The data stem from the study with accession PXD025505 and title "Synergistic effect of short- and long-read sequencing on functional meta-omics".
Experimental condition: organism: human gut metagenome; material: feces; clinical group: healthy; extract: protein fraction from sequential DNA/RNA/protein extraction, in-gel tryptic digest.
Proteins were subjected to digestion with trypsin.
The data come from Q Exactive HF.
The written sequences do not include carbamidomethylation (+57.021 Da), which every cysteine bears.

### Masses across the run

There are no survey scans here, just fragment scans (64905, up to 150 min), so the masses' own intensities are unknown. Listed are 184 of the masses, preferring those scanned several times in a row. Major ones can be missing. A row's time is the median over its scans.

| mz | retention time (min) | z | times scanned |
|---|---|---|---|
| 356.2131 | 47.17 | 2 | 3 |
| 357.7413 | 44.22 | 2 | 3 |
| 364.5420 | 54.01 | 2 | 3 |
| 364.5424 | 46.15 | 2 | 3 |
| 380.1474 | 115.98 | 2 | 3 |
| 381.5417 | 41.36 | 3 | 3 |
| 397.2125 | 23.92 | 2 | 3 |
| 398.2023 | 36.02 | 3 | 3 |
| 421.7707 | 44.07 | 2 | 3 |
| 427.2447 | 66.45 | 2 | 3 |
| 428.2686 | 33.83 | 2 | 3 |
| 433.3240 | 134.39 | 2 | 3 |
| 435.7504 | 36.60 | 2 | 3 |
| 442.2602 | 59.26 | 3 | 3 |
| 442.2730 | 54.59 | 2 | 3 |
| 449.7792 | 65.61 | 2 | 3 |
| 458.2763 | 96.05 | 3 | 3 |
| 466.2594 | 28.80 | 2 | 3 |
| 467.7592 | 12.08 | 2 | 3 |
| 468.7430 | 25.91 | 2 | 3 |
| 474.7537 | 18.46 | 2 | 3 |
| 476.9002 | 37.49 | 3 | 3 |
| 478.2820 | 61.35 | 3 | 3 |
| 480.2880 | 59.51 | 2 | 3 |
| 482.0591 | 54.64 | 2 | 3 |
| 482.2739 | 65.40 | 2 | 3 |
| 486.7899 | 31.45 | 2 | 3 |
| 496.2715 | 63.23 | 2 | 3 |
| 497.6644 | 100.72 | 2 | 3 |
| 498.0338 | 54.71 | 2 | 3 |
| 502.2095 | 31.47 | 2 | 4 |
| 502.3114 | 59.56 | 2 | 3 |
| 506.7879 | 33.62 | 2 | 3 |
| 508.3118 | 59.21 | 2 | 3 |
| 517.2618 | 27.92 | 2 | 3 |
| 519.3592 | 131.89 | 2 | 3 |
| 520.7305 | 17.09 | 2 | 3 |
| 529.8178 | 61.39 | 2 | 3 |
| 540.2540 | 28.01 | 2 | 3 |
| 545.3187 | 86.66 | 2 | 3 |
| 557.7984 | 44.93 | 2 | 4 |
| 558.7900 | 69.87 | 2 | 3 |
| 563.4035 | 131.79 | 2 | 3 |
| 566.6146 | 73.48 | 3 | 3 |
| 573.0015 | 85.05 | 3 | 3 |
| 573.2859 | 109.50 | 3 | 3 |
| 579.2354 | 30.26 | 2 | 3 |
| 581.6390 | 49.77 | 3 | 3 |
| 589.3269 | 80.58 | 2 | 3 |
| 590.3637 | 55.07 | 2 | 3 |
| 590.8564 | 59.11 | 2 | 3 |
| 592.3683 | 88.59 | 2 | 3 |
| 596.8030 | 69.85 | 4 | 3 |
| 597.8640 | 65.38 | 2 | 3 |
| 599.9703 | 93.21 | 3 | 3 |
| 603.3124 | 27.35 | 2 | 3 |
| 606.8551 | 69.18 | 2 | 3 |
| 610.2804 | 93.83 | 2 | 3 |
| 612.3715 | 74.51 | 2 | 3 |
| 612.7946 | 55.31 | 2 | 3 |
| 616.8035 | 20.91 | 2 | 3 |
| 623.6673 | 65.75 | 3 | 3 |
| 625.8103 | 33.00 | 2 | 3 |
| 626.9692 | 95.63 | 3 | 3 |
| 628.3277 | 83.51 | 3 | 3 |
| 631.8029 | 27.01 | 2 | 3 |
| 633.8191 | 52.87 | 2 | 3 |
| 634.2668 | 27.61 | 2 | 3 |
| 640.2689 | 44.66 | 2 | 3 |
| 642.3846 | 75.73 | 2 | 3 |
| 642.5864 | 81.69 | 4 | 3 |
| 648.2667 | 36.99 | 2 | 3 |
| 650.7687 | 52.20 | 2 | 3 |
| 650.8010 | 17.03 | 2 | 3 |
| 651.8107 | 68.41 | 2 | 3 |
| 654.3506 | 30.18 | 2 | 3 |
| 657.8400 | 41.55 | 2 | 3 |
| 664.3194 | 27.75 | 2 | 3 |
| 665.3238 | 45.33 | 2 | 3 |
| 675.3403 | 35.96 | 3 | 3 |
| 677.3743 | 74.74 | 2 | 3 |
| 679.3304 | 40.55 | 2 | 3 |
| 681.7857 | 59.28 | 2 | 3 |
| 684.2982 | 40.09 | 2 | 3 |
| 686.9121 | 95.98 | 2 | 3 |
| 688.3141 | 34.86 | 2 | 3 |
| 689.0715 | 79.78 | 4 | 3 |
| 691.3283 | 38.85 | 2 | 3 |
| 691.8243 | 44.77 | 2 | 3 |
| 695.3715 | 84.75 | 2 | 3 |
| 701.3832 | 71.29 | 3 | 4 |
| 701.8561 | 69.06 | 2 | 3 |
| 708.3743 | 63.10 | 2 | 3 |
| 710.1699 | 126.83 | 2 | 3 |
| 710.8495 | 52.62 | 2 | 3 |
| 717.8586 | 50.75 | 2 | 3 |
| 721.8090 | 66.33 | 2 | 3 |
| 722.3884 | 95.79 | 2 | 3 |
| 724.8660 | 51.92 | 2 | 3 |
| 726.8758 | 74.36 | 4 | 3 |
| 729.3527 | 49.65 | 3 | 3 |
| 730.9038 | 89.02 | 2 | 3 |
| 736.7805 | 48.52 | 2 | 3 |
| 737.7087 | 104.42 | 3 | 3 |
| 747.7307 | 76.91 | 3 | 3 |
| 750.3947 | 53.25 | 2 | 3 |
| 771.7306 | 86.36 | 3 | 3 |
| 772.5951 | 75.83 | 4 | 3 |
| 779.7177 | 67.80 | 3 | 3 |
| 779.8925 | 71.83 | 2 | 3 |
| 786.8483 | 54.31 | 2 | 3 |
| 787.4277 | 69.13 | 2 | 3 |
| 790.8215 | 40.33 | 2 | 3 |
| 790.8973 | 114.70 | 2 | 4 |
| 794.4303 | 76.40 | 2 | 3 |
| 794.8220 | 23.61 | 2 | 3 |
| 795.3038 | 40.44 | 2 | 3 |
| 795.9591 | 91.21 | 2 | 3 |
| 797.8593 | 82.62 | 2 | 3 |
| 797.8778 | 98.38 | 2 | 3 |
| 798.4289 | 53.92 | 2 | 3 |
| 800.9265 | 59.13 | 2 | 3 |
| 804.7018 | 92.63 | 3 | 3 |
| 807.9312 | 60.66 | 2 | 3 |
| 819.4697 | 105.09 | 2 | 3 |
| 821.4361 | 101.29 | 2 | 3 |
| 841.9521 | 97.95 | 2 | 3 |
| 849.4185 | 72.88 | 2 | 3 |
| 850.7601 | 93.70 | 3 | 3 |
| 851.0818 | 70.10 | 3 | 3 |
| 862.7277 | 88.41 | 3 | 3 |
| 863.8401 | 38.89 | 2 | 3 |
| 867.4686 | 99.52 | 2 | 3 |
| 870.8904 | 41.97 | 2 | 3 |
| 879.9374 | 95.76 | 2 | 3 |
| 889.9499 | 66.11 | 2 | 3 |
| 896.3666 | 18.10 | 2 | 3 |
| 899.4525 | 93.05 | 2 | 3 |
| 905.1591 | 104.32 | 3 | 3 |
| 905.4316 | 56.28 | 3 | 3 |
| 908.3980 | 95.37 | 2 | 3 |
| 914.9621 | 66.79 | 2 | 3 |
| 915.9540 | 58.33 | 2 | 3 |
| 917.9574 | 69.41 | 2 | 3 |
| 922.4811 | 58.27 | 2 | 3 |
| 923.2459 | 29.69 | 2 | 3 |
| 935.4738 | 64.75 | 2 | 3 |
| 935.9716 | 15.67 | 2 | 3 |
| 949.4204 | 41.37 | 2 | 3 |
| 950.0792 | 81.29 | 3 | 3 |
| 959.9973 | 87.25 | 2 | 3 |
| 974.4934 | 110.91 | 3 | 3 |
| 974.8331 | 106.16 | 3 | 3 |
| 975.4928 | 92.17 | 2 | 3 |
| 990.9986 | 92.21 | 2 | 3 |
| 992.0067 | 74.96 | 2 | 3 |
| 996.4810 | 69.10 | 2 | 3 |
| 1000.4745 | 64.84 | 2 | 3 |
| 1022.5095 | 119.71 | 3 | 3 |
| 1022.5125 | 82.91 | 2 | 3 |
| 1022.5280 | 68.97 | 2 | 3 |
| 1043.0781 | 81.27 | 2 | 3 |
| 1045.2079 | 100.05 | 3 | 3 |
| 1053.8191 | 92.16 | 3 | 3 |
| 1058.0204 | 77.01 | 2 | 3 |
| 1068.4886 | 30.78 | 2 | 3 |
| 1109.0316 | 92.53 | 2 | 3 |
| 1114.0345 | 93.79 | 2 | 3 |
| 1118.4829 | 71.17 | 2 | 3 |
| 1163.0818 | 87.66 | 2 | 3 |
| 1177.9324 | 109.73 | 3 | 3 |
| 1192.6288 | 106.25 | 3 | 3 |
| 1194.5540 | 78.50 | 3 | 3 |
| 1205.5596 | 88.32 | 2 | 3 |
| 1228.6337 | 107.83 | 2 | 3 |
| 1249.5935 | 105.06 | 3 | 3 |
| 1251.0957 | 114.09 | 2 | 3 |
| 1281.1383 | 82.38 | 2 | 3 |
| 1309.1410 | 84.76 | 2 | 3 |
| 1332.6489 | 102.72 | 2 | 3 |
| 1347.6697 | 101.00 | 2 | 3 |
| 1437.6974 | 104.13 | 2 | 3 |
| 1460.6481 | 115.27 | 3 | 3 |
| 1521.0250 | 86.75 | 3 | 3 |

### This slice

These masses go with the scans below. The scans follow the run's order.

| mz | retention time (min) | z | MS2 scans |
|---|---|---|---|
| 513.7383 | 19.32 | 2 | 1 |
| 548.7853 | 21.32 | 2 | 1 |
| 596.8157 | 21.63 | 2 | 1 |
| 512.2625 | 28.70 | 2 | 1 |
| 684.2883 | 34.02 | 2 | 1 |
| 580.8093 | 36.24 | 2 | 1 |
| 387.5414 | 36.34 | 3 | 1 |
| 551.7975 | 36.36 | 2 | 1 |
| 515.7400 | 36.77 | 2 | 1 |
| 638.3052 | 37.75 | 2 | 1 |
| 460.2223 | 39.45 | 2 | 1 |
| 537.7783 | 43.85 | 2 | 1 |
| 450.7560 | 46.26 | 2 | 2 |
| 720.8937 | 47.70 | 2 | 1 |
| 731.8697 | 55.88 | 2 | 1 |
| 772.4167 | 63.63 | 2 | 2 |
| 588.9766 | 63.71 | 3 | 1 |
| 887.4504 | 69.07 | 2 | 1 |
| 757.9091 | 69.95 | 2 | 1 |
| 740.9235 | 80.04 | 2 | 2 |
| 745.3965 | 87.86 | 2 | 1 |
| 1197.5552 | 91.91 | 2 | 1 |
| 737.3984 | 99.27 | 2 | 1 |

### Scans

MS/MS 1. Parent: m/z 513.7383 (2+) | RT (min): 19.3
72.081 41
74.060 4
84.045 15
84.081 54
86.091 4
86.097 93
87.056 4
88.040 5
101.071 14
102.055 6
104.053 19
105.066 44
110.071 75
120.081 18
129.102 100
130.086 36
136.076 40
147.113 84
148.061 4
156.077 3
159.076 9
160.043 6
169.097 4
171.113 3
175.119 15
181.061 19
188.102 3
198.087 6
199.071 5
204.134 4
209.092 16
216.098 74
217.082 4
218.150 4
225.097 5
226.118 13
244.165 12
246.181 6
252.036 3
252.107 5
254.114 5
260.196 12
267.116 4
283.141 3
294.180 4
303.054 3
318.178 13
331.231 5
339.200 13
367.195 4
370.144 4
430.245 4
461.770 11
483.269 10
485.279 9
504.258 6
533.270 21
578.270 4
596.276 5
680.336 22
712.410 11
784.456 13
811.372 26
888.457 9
Leading candidate: SQMFSQGNK
Confidence: probable, 85%
Next best: something else (unlikely, 15%)
Peaks accounted for: immonium Q-NH3 (84.05), immonium K-NH3 (84.08), immonium N (87.06), immonium Q (101.07), immonium M (104.05), immonium F (120.08), y(1)-H2O (129.10), y(1)-NH3 (130.09), y(1) (147.11), a(2) (188.10), b(2)-H2O (198.09), b(2)-NH3 (199.07), b(2) (216.10), y(3) (318.18), y(5) (533.27), y(6) (680.34), y(7) (811.37)

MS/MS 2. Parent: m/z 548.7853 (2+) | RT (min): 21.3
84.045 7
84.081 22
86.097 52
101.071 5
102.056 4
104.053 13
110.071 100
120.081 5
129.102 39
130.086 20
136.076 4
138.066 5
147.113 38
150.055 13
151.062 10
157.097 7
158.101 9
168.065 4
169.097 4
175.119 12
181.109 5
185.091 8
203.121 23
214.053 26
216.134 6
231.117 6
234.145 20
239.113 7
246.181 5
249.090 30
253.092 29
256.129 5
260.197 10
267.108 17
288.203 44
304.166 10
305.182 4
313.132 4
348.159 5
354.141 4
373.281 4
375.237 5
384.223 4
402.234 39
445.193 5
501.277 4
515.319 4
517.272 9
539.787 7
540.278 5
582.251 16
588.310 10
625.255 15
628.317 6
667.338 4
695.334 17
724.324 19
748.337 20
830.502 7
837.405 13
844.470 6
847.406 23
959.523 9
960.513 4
Leading candidate: HDTVEIPASK
Confidence: confident, 99%
Peaks accounted for: immonium E-H2O (84.05), immonium K-NH3 (84.08), immonium L/I (86.10), immonium E (102.06), immonium H (110.07), y(1)-H2O (129.10), y(1)-NH3 (130.09), y(1) (147.11), int PA (169.10), y(2)-H2O (216.13), y(2) (234.15), b(2) (253.09), int PAS (256.13), y(3) (305.18), b(3) (354.14), y(4)-H2O (384.22), y(4) (402.23), int DTVE (445.19), y(5) (515.32), b(5) (582.25), a(6) (667.34), b(6) (695.33), y(8) (844.47)
Likely also present: TM[Oxidation]VCAGGDIR (2+), giving y(1) (175.12), b(2) (249.09), y(2) (288.20), b(3) (348.16), y(5) (517.27), y(6) (588.31), y(7) (748.34), y(8) (847.41)

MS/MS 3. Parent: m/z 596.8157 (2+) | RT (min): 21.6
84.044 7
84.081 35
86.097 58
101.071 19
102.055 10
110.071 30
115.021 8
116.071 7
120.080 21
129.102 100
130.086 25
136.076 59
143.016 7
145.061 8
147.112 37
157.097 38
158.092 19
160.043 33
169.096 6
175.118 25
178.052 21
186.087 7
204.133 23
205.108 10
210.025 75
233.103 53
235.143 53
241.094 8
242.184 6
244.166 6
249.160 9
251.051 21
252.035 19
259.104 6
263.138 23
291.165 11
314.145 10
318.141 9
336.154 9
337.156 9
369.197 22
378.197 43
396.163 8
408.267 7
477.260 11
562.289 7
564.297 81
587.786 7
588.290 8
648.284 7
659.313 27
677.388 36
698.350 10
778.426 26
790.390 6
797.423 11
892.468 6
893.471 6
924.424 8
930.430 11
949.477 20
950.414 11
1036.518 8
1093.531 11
Leading candidate: VGSGNTISVSSGK
Confidence: probable, 90%
Peaks accounted for: immonium K-NH3 (84.08), immonium L/I (86.10), a(2) (129.10), y(1)-NH3 (130.09), int GS (145.06), y(1) (147.11), b(2) (157.10), y(2) (204.13), int SGN-H2O (241.09), int SGN (259.10), y(3) (291.17), y(4) (378.20), y(5) (477.26), y(6) (564.30), prec-NH3++ (588.29), y(7) (677.39), b(8)-H2O (698.35), y(8) (778.43), b(9)-H2O (797.42), y(9) (892.47), y(9) isotope (893.47), y(10) (949.48), y(11) (1036.52), y(12) (1093.53)

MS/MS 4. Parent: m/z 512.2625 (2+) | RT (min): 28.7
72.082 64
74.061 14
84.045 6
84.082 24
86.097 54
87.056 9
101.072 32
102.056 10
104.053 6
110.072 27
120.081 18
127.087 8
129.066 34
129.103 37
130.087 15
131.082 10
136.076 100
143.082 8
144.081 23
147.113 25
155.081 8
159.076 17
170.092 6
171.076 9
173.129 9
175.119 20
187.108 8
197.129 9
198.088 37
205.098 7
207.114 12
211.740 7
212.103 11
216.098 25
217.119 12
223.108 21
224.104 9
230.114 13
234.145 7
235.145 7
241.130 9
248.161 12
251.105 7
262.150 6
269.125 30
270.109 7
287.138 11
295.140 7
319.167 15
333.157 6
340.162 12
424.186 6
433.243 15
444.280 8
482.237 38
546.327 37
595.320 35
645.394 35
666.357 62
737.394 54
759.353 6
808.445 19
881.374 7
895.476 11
Leading candidate: GASAAALYGSR
Confidence: confident, 99%
Peaks accounted for: immonium L/I (86.10), a(2) (101.07), b(2) (129.07), int AS-CO (131.08), immonium Y (136.08), int AA (143.08), int AS (159.08), y(1) (175.12), b(3)-H2O (198.09), int ASA-H2O (212.10), b(3) (216.10), int ASA (230.11), y(2) (262.15), b(4)-H2O (269.13), b(4) (287.14), b(5)-H2O (340.16), y(4) (482.24), y(5) (595.32), y(6) (666.36), y(7) (737.39), y(9) (895.48)

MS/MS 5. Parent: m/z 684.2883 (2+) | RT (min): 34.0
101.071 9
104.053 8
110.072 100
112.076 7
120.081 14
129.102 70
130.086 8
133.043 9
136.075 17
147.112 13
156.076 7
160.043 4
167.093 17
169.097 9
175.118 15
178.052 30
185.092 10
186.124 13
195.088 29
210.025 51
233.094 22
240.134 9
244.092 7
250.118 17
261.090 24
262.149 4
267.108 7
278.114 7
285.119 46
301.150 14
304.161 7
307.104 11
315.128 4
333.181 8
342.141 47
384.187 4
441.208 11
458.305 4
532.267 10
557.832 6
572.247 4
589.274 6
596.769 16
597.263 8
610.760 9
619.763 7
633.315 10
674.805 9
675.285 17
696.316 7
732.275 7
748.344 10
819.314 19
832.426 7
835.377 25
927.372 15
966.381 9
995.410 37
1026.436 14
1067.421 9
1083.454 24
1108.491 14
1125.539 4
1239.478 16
Leading candidate: KGDTFSCMVGHE
Confidence: confident, 99%
Peaks accounted for: immonium M (104.05), immonium H (110.07), immonium F (120.08), immonium C(cam) (133.04), int GH-CO (167.09), b(2)-NH3 (169.10), b(2) (186.12), int GH (195.09), y(2)-H2O (267.11), y(2) (285.12), b(3) (301.15), y(3) (342.14), b(4)-H2O (384.19), y(4) (441.21), y(5) (572.25), b(11)++ (610.76), prec-H2O++ (675.29), y(6) (732.28), y(7) (819.31), b(8) (927.37), y(8) (966.38), b(9) (1026.44), y(9) (1067.42), b(10) (1083.45), y(11) (1239.48)

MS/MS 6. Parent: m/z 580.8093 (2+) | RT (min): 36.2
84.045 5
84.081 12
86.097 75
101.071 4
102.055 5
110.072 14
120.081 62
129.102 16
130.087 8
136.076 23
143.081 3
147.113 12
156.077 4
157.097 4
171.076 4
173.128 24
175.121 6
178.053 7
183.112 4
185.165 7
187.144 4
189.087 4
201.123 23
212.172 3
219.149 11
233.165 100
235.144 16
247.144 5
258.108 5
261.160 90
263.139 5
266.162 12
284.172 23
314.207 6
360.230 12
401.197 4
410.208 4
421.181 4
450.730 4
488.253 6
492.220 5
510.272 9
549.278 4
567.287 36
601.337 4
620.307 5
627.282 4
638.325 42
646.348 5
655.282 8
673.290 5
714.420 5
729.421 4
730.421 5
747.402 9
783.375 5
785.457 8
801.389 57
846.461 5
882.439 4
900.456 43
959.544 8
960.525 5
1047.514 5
Leading candidate: LFVYAGPEHK
Confidence: confident, 99%
Peaks accounted for: immonium E-H2O (84.05), immonium K-NH3 (84.08), immonium L/I (86.10), immonium E (102.06), immonium H (110.07), immonium F (120.08), y(1)-H2O (129.10), y(1)-NH3 (130.09), immonium Y (136.08), y(1) (147.11), int FV-CO (219.15), a(2) (233.17), int VY-CO (235.14), int FV (247.14), b(2) (261.16), int VY (263.14), y(2)-H2O (266.16), y(2) (284.17), b(3) (360.23), y(7)++ (401.20), int FVY (410.21), int GPEH (421.18), y(8)++ (450.73), y(4) (510.27), y(5)-H2O (549.28), y(5) (567.29), y(6) (638.33), y(7)-H2O (783.38), y(7) (801.39), y(8)-H2O (882.44), y(8) (900.46)

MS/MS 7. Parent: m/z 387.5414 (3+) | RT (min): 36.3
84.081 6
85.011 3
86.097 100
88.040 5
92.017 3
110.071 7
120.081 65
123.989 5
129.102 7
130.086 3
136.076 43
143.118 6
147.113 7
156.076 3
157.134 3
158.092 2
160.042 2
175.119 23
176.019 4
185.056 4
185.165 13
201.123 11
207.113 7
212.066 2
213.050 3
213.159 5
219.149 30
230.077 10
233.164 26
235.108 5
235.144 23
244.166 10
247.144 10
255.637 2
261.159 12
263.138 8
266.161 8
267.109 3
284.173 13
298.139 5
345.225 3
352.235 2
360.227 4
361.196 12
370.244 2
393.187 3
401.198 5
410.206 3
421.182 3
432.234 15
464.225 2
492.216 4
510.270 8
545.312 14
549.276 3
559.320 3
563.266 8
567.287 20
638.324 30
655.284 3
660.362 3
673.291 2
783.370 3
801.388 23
The same neutral mass as scan 6, in a different charge state and at about the same time. The peaks in common include that scan's b(3), y(1), y(2), y(4), y(5), y(6), y(7) and y(7)++.
Leading candidate: LFVYAGPEHK
Confidence: confident, 99%
Peaks accounted for: immonium K-NH3 (84.08), immonium L/I (86.10), immonium H (110.07), immonium F (120.08), y(1)-H2O (129.10), y(1)-NH3 (130.09), immonium Y (136.08), y(1) (147.11), y(3)++ (207.11), int FV-CO (219.15), a(2) (233.16), int YA (235.11), int VY-CO (235.14), int FV (247.14), y(4)++ (255.64), b(2) (261.16), int VY (263.14), y(2)-H2O (266.16), int EH (267.11), y(2) (284.17), b(3) (360.23), y(7)++ (401.20), int FVY (410.21), int GPEH (421.18), y(4) (510.27), y(5)-H2O (549.28), y(5) (567.29), y(6) (638.32), y(7)-H2O (783.37), y(7) (801.39)

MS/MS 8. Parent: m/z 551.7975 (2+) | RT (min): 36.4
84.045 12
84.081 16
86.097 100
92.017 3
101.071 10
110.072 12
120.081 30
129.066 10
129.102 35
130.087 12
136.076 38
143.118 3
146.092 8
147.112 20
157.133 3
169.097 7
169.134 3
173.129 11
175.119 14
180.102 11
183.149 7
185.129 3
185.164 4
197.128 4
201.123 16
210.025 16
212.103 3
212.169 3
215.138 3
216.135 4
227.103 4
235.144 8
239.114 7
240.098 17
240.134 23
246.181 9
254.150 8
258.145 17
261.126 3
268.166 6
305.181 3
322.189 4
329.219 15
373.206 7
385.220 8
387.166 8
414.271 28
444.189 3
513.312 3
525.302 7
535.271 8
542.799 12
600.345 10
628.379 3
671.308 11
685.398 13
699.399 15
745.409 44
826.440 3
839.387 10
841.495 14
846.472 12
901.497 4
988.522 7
Leading candidate: QQFGVEPAVK
Confidence: confident, 99%
Peaks accounted for: immonium E-H2O (84.05), immonium K-NH3 (84.08), a(1) (101.07), immonium F (120.08), y(1)-H2O (129.10), y(1)-NH3 (130.09), y(1) (147.11), b(2)-H2O (239.11), b(2)-NH3 (240.10), y(2) (246.18), int PAV (268.17), b(3)-NH3 (387.17), y(4) (414.27), b(4)-NH3 (444.19), y(5)-H2O (525.30), b(6)-H2O (671.31), y(7) (699.40), y(8) (846.47)
Likely also present: ISGVPITEGTK (2+), giving b(2) (201.12), b(3) (258.15), y(3) (305.18), y(5) (535.27), y(7) (745.41), y(9) (901.50)

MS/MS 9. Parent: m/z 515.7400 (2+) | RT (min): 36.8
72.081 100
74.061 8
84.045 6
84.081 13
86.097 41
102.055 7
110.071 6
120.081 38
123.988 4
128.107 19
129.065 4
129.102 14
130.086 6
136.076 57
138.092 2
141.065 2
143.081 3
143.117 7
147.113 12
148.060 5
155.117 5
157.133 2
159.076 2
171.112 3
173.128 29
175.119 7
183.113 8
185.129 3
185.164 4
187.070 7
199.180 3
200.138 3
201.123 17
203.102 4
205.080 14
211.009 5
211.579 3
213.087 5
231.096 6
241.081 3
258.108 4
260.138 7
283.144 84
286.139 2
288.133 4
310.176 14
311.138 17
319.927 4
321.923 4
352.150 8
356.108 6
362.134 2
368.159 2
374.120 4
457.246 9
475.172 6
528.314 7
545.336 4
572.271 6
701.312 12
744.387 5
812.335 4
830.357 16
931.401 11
Leading candidate: VTEEDFYK
Confidence: confident, 99%
Peaks accounted for: immonium V (72.08), immonium T (74.06), immonium E-H2O (84.05), immonium K-NH3 (84.08), immonium E (102.06), immonium F (120.08), y(1)-H2O (129.10), y(1)-NH3 (130.09), immonium Y (136.08), y(1) (147.11), a(2) (173.13), b(2)-H2O (183.11), b(2) (201.12), int TE-CO (203.10), int TE-H2O (213.09), int TE (231.10), int FY-CO (283.14), y(2) (310.18), int FY (311.14), int EED-H2O (356.11), int EED (374.12), y(3) (457.25), y(4) (572.27), y(5) (701.31), y(6) (830.36), y(7) (931.40)

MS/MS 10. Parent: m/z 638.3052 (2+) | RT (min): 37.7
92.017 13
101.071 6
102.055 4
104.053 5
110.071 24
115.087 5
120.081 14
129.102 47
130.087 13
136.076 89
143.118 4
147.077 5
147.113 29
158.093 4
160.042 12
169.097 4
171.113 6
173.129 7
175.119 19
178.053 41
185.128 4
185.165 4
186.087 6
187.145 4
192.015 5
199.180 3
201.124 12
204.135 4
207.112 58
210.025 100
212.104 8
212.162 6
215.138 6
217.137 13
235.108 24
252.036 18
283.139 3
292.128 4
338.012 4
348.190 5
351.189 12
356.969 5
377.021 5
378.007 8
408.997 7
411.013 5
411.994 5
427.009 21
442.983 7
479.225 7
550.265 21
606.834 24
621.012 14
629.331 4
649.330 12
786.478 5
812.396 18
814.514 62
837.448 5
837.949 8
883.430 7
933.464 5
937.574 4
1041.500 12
Leading candidate: AYGTAYVAMNSK
Confidence: confident, 99%
Peaks accounted for: immonium M (104.05), y(1)-H2O (129.10), y(1)-NH3 (130.09), immonium Y (136.08), y(1) (147.11), a(2) (207.11), b(2) (235.11), b(3) (292.13), y(3) (348.19), y(4) (479.23), y(5) (550.27), y(6) (649.33), y(7) (812.40), y(8) (883.43), y(10) (1041.50)

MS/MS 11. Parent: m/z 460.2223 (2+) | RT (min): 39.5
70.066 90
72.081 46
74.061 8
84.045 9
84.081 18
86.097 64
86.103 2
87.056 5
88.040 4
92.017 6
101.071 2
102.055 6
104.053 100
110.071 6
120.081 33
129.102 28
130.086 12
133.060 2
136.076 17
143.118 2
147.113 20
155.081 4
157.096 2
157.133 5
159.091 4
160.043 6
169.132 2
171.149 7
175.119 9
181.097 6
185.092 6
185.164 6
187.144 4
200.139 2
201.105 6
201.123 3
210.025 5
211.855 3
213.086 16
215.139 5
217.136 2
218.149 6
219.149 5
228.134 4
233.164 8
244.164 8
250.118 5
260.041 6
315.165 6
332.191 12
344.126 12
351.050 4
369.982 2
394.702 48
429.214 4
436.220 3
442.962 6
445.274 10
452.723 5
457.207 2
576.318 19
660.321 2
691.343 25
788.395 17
Leading candidate: MPDMLNAK
Confidence: confident, 99%
Peaks accounted for: immonium P (70.07), immonium K-NH3 (84.08), immonium L/I (86.10), immonium N (87.06), immonium D (88.04), immonium M (104.05), y(1)-H2O (129.10), y(1)-NH3 (130.09), y(1) (147.11), int PD-CO (185.09), y(2)-H2O (200.14), a(2) (201.11), y(2)-NH3 (201.12), int PD (213.09), y(2) (218.15), int LN (228.13), y(3)-NH3 (315.17), y(3) (332.19), b(3) (344.13), y(7)++ (394.70), y(4) (445.27), int PDML (457.21), y(5) (576.32), y(6) (691.34), y(7) (788.40)

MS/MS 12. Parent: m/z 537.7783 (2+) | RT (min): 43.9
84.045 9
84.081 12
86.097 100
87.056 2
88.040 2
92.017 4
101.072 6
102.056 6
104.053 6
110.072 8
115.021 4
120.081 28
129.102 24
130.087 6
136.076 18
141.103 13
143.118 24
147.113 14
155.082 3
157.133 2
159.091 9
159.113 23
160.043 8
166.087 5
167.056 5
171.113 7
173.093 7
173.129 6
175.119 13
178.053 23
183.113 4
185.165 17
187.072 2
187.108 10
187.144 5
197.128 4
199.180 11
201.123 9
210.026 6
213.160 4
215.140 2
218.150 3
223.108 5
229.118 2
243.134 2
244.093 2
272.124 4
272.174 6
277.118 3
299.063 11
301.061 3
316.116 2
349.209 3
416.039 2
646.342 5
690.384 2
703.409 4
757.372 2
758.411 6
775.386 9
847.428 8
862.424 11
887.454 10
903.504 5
Leading candidate: not identified

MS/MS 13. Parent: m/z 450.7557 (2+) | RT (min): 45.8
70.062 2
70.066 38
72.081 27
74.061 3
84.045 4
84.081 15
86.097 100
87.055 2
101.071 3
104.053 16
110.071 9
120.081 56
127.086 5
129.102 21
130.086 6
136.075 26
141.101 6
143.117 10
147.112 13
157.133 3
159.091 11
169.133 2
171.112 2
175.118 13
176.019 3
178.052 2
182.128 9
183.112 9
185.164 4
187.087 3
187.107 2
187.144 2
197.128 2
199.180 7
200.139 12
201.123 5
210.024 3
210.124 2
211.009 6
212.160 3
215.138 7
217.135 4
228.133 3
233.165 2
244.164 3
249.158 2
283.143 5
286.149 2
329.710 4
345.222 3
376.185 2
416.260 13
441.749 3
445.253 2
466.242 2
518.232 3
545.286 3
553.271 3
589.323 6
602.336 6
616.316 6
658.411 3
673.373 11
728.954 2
Leading candidate: QVAWAIGR
Confidence: confident, 98%
Peaks accounted for: immonium V (72.08), immonium Q-NH3 (84.05), immonium L/I (86.10), a(1) (101.07), immonium W (159.09), y(1) (175.12), a(2) (200.14), b(2)-H2O (210.12), b(2) (228.13), y(3) (345.22), y(4) (416.26), prec-H2O++ (441.75), y(5) (602.34), y(6) (673.37)

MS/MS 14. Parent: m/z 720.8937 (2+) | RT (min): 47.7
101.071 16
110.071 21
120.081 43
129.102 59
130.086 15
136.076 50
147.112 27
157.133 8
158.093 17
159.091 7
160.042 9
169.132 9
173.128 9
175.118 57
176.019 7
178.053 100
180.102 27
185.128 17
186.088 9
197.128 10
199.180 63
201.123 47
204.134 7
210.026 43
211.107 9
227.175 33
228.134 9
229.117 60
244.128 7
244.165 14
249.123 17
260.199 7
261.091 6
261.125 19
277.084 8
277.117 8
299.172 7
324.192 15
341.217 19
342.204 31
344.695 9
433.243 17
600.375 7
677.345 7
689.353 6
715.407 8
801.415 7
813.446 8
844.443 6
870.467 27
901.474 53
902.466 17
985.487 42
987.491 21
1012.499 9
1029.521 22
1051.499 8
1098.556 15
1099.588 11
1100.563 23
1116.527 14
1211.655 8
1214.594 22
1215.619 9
Leading candidate: LINAQGEDVVAGVR
Confidence: confident, 99%
Peaks accounted for: immonium Q (101.07), y(1)-NH3 (158.09), y(1) (175.12), a(2) (199.18), b(2) (227.18), int VAG (228.13), int INA (299.17), b(3)-NH3 (324.19), b(3) (341.22), y(6) (600.38), y(7) (715.41), y(8) (844.44), y(9) (901.47), y(10)-NH3 (1012.50), y(10) (1029.52), y(11) (1100.56), y(12) (1214.59)

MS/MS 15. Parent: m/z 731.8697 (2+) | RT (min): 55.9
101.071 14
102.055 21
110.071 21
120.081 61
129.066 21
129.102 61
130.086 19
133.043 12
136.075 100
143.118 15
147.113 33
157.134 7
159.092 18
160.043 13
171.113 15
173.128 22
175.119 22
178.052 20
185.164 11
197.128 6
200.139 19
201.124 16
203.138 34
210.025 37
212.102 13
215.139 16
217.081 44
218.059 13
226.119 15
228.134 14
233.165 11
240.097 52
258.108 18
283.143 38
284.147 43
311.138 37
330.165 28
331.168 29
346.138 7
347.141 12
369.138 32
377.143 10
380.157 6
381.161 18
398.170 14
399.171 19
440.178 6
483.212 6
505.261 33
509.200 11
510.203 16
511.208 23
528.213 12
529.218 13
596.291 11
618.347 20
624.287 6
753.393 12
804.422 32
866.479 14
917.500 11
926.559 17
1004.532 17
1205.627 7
Leading candidate: EQEASIWIGTAEK as its M+1 isotope
Confidence: confident, 99%
Peaks accounted for: immonium Q (101.07), a(1) (102.06), y(1)-H2O (129.10), y(1)-NH3 (130.09), y(1) (147.11), immonium W (159.09), b(2)-H2O (240.10), b(2) (258.11), y(3)-NH3 (330.17), b(3)-H2O (369.14), b(4)-H2O (440.18), y(5) (505.26), y(6) (618.35), y(7) (804.42), y(8) (917.50), y(9) (1004.53)

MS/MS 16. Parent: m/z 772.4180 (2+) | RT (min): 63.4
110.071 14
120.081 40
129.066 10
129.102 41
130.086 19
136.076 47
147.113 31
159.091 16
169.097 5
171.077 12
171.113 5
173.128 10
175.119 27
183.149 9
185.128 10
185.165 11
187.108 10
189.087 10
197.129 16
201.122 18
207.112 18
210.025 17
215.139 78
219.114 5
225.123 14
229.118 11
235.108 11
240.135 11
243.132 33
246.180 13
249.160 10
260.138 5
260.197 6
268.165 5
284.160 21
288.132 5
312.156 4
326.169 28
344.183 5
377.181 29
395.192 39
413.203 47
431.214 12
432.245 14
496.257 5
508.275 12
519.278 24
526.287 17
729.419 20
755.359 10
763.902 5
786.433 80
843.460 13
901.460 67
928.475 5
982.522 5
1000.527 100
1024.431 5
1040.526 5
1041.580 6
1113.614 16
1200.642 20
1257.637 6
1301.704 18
Leading candidate: EITSIVDGPISGEVK
Confidence: confident, 99%
Peaks accounted for: y(1)-H2O (129.10), y(1)-NH3 (130.09), y(1) (147.11), int TS-H2O (171.08), int SI-CO (173.13), int TS (189.09), int SI (201.12), a(2) (215.14), b(2)-H2O (225.12), int EV (229.12), b(2) (243.13), y(2) (246.18), int GPI (268.17), b(3)-H2O (326.17), b(3) (344.18), b(4)-H2O (413.20), b(4) (431.21), y(4) (432.25), y(5) (519.28), b(5)-H2O (526.29), y(7) (729.42), prec-NH3++ (763.90), y(8) (786.43), y(9) (901.46), y(10)-H2O (982.52), y(10) (1000.53), y(11) (1113.61), y(12) (1200.64), y(13) (1301.70)

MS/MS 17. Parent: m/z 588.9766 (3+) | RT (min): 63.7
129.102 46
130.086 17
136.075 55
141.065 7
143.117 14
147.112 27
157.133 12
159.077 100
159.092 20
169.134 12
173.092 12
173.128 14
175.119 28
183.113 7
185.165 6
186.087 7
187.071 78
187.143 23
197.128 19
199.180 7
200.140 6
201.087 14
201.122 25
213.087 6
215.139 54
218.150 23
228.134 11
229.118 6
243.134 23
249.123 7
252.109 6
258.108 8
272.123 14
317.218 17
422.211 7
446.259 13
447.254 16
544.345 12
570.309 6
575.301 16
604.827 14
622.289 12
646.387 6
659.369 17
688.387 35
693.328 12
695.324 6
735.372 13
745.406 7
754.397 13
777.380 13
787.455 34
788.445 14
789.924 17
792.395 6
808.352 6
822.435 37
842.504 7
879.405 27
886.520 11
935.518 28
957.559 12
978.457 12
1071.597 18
Leading candidate: DAAEAVHNAVVLEEVAK
Confidence: confident, 99%
Peaks accounted for: y(1)-H2O (129.10), y(1)-NH3 (130.09), y(1) (147.11), a(2) (159.08), int AE-CO (173.09), int NA (186.09), b(2) (187.07), y(2)-H2O (200.14), int AE (201.09), y(2)-NH3 (201.12), int LE-CO (215.14), y(2) (218.15), int EV (229.12), int LE (243.13), int HN (252.11), b(3) (258.11), int AAE (272.12), y(3) (317.22), int AVHN (422.21), y(4) (446.26), y(5) (575.30), y(11)++ (604.83), y(6) (688.39), y(14)-H2O++ (745.41), y(14)++ (754.40), y(7) (787.46), y(15)++ (789.92), b(8) (808.35), b(9) (879.41), y(8) (886.52), y(9) (957.56), b(10) (978.46), y(10) (1071.60)

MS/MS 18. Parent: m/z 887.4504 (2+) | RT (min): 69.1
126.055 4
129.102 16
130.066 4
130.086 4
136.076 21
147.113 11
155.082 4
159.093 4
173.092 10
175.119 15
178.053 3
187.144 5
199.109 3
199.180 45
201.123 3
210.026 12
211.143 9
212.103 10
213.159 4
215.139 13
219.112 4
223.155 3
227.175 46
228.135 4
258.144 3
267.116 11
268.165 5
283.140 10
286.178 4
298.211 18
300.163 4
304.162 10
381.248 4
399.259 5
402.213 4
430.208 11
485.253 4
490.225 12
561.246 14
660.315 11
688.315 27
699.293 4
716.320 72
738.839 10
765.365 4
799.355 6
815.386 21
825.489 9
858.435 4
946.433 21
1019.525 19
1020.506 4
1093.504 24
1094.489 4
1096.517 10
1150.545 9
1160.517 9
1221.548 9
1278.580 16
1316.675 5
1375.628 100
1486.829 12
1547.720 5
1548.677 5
Leading candidate: LIATPGGAFMVPEGEER
Confidence: confident, 99%
Peaks accounted for: int PG (155.08), int AT (173.09), y(1) (175.12), int TP (199.11), a(2) (199.18), int PGG (212.10), int AF (219.11), b(2) (227.18), int PGGA (283.14), b(3) (298.21), y(2) (304.16), b(4)-H2O (381.25), b(4) (399.26), int PGGAF (430.21), y(4) (490.23), int PGGAFM (561.25), y(13)++ (688.32), y(6)-NH3 (699.29), y(6) (716.32), y(14)++ (738.84), y(15)-H2O++ (765.37), y(7) (815.39), y(8) (946.43), y(9) (1093.50), y(11) (1221.55), y(12) (1278.58), y(13) (1375.63), y(15) (1547.72)

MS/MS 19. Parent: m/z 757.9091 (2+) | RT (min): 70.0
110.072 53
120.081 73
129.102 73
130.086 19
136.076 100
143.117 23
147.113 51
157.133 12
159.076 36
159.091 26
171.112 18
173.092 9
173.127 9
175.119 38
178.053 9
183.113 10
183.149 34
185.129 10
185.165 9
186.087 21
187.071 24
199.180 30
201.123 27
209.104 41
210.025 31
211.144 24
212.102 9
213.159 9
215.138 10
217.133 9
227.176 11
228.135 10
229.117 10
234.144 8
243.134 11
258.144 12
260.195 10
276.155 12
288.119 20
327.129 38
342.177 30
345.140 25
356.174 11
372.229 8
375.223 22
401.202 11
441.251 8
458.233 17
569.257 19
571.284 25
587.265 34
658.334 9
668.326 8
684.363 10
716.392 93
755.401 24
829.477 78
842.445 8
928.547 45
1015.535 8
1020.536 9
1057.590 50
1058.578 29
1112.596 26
Leading candidate: DATGLEVIGANVVEK
Confidence: confident, 99%
Peaks accounted for: y(1)-H2O (129.10), y(1)-NH3 (130.09), y(1) (147.11), a(2) (159.08), b(2) (187.07), y(2)-H2O (258.14), y(2) (276.16), b(3) (288.12), b(4)-H2O (327.13), int GANV (342.18), b(4) (345.14), y(3) (375.22), int TGLE (401.20), b(6)-H2O (569.26), b(6) (587.27), b(7)-H2O (668.33), y(7) (716.39), y(8) (829.48), y(9) (928.55), y(10) (1057.59)

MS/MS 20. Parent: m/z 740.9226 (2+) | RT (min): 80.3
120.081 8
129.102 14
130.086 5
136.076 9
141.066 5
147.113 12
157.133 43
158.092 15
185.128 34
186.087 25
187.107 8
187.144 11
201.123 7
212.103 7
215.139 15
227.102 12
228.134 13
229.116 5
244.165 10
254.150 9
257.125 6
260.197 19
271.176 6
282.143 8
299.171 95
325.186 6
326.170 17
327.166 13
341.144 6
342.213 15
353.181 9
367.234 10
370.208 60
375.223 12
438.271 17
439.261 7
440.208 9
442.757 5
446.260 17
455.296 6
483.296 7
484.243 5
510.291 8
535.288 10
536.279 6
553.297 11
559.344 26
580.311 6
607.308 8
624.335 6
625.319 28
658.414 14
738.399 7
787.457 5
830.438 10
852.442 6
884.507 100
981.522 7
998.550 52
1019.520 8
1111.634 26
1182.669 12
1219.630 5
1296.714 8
Leading candidate: ALNALNPEVLADLK
Confidence: confident, 99%
Peaks accounted for: y(1)-H2O (129.10), y(1)-NH3 (130.09), y(1) (147.11), a(2) (157.13), int NA-CO (158.09), b(2) (185.13), int NA (186.09), int EV-CO (201.12), int NP (212.10), int PE (227.10), int LN (228.13), int EV (229.12), y(2) (260.20), a(3) (271.18), b(3)-NH3 (282.14), b(3) (299.17), int LNP (325.19), int PEV (326.17), int NPE (341.14), a(4) (342.21), b(4)-NH3 (353.18), b(4) (370.21), y(3) (375.22), y(8)++ (442.76), y(4) (446.26), a(5) (455.30), b(5) (483.30), int PEVLA (510.29), y(5) (559.34), b(6)-NH3 (580.31), int PEVLAD (625.32), y(6) (658.41), y(7) (787.46), y(8) (884.51), y(9)-NH3 (981.52), y(9) (998.55), y(10) (1111.63), y(11) (1182.67), y(12) (1296.71)

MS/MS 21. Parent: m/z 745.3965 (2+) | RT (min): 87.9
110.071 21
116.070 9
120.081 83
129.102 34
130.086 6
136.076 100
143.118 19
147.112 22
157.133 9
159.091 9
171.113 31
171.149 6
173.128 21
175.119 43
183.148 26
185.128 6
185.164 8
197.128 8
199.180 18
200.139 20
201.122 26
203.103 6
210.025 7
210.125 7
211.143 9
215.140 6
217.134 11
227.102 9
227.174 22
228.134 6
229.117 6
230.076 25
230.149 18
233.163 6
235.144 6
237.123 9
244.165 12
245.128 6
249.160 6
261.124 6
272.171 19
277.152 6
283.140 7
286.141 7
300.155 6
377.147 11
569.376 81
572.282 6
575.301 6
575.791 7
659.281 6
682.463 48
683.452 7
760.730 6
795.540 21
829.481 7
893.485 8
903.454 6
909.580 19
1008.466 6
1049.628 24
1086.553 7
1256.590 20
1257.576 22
Leading candidate: NDFGM[Oxidation]NIIPALLR
Confidence: confident, 99%
Peaks accounted for: immonium F (120.08), y(1) (175.12), b(2) (230.08), b(3) (377.15), y(5) (569.38), y(6) (682.46), y(7) (795.54), y(8) (909.58)

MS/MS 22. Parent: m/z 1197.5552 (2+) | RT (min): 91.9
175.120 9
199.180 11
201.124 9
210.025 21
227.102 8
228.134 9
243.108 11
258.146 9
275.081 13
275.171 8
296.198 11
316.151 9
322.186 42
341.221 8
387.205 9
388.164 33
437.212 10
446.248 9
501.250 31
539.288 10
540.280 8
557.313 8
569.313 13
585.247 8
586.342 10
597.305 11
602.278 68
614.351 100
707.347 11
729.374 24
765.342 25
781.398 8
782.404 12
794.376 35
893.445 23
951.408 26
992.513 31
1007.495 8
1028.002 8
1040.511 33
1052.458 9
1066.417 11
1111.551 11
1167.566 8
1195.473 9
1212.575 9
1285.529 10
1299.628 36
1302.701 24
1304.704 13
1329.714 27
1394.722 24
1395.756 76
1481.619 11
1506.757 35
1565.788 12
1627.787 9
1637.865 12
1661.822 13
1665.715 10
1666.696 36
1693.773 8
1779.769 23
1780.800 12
Leading candidate: ILCNLIGQ[Deamidated]WVEDGEYPNDEK as its M+1 isotope
Confidence: probable, 90%
Peaks accounted for: a(2) (199.18), y(2)-H2O (258.15), int NLI (341.22), b(3) (387.21), int LCN (388.16), b(4) (501.25), y(5)-NH3 (585.25), b(5)-NH3 (597.31), y(5) (602.28), y(6) (765.34), y(8) (951.41), y(10) (1195.47), y(14) (1666.70), y(15) (1779.77)

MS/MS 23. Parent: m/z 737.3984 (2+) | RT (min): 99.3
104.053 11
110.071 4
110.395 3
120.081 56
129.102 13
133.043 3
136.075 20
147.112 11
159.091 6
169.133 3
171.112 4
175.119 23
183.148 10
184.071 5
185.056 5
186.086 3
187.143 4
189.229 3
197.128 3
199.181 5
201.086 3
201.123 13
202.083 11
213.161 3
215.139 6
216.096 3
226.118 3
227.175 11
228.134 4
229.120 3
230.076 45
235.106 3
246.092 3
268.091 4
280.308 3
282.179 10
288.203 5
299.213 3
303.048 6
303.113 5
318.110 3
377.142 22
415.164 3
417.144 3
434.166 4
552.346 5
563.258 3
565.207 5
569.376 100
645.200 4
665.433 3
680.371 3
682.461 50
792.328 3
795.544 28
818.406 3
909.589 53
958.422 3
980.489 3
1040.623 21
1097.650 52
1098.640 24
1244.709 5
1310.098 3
Relative to scan 21, this peptide measures about 16.00 Da lighter. Shared peaks include scan 21's b(2), b(3), y(1), y(5), y(6), y(7) and y(8).
Leading candidate: NDFGMNIIPALLR
Confidence: confident, 99%
Peaks accounted for: immonium M (104.05), immonium F (120.08), y(1) (175.12), int II-CO (199.18), a(2) (202.08), int II (227.18), int NI (228.13), b(2) (230.08), int MN (246.09), int IPA (282.18), y(2) (288.20), int GMN (303.11), b(3) (377.14), b(4)-NH3 (417.14), b(4) (434.17), y(5)-NH3 (552.35), b(5) (565.21), y(5) (569.38), y(6)-NH3 (665.43), y(12)++ (680.37), y(6) (682.46), b(7) (792.33), y(7) (795.54), y(8) (909.59), y(9) (1040.62), y(10) (1097.65), y(11) (1244.71)

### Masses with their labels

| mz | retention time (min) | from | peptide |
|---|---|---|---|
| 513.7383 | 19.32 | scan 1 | SQMFSQGNK |
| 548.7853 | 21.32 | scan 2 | HDTVEIPASK |
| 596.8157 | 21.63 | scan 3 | VGSGNTISVSSGK |
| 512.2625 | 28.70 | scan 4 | GASAAALYGSR |
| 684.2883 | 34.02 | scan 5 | KGDTFSCMVGHE |
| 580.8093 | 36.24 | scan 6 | LFVYAGPEHK |
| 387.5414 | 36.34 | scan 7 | LFVYAGPEHK |
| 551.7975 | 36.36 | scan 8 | QQFGVEPAVK |
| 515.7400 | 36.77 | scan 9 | VTEEDFYK |
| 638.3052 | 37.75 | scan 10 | AYGTAYVAMNSK |
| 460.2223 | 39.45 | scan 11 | MPDMLNAK |
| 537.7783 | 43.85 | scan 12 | unlabelled |
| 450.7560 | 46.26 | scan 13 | QVAWAIGR |
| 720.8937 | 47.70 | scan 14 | LINAQGEDVVAGVR |
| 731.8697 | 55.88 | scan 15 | EQEASIWIGTAEK as its M+1 isotope |
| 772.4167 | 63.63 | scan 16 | EITSIVDGPISGEVK |
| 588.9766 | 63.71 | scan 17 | DAAEAVHNAVVLEEVAK |
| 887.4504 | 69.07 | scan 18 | LIATPGGAFMVPEGEER |
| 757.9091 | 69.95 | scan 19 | DATGLEVIGANVVEK |
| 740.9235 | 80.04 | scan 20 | ALNALNPEVLADLK |
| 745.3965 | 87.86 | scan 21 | NDFGM[Oxidation]NIIPALLR |
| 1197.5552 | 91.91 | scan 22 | ILCNLIGQ[Deamidated]WVEDGEYPNDEK as its M+1 isotope |
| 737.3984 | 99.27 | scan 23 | NDFGMNIIPALLR |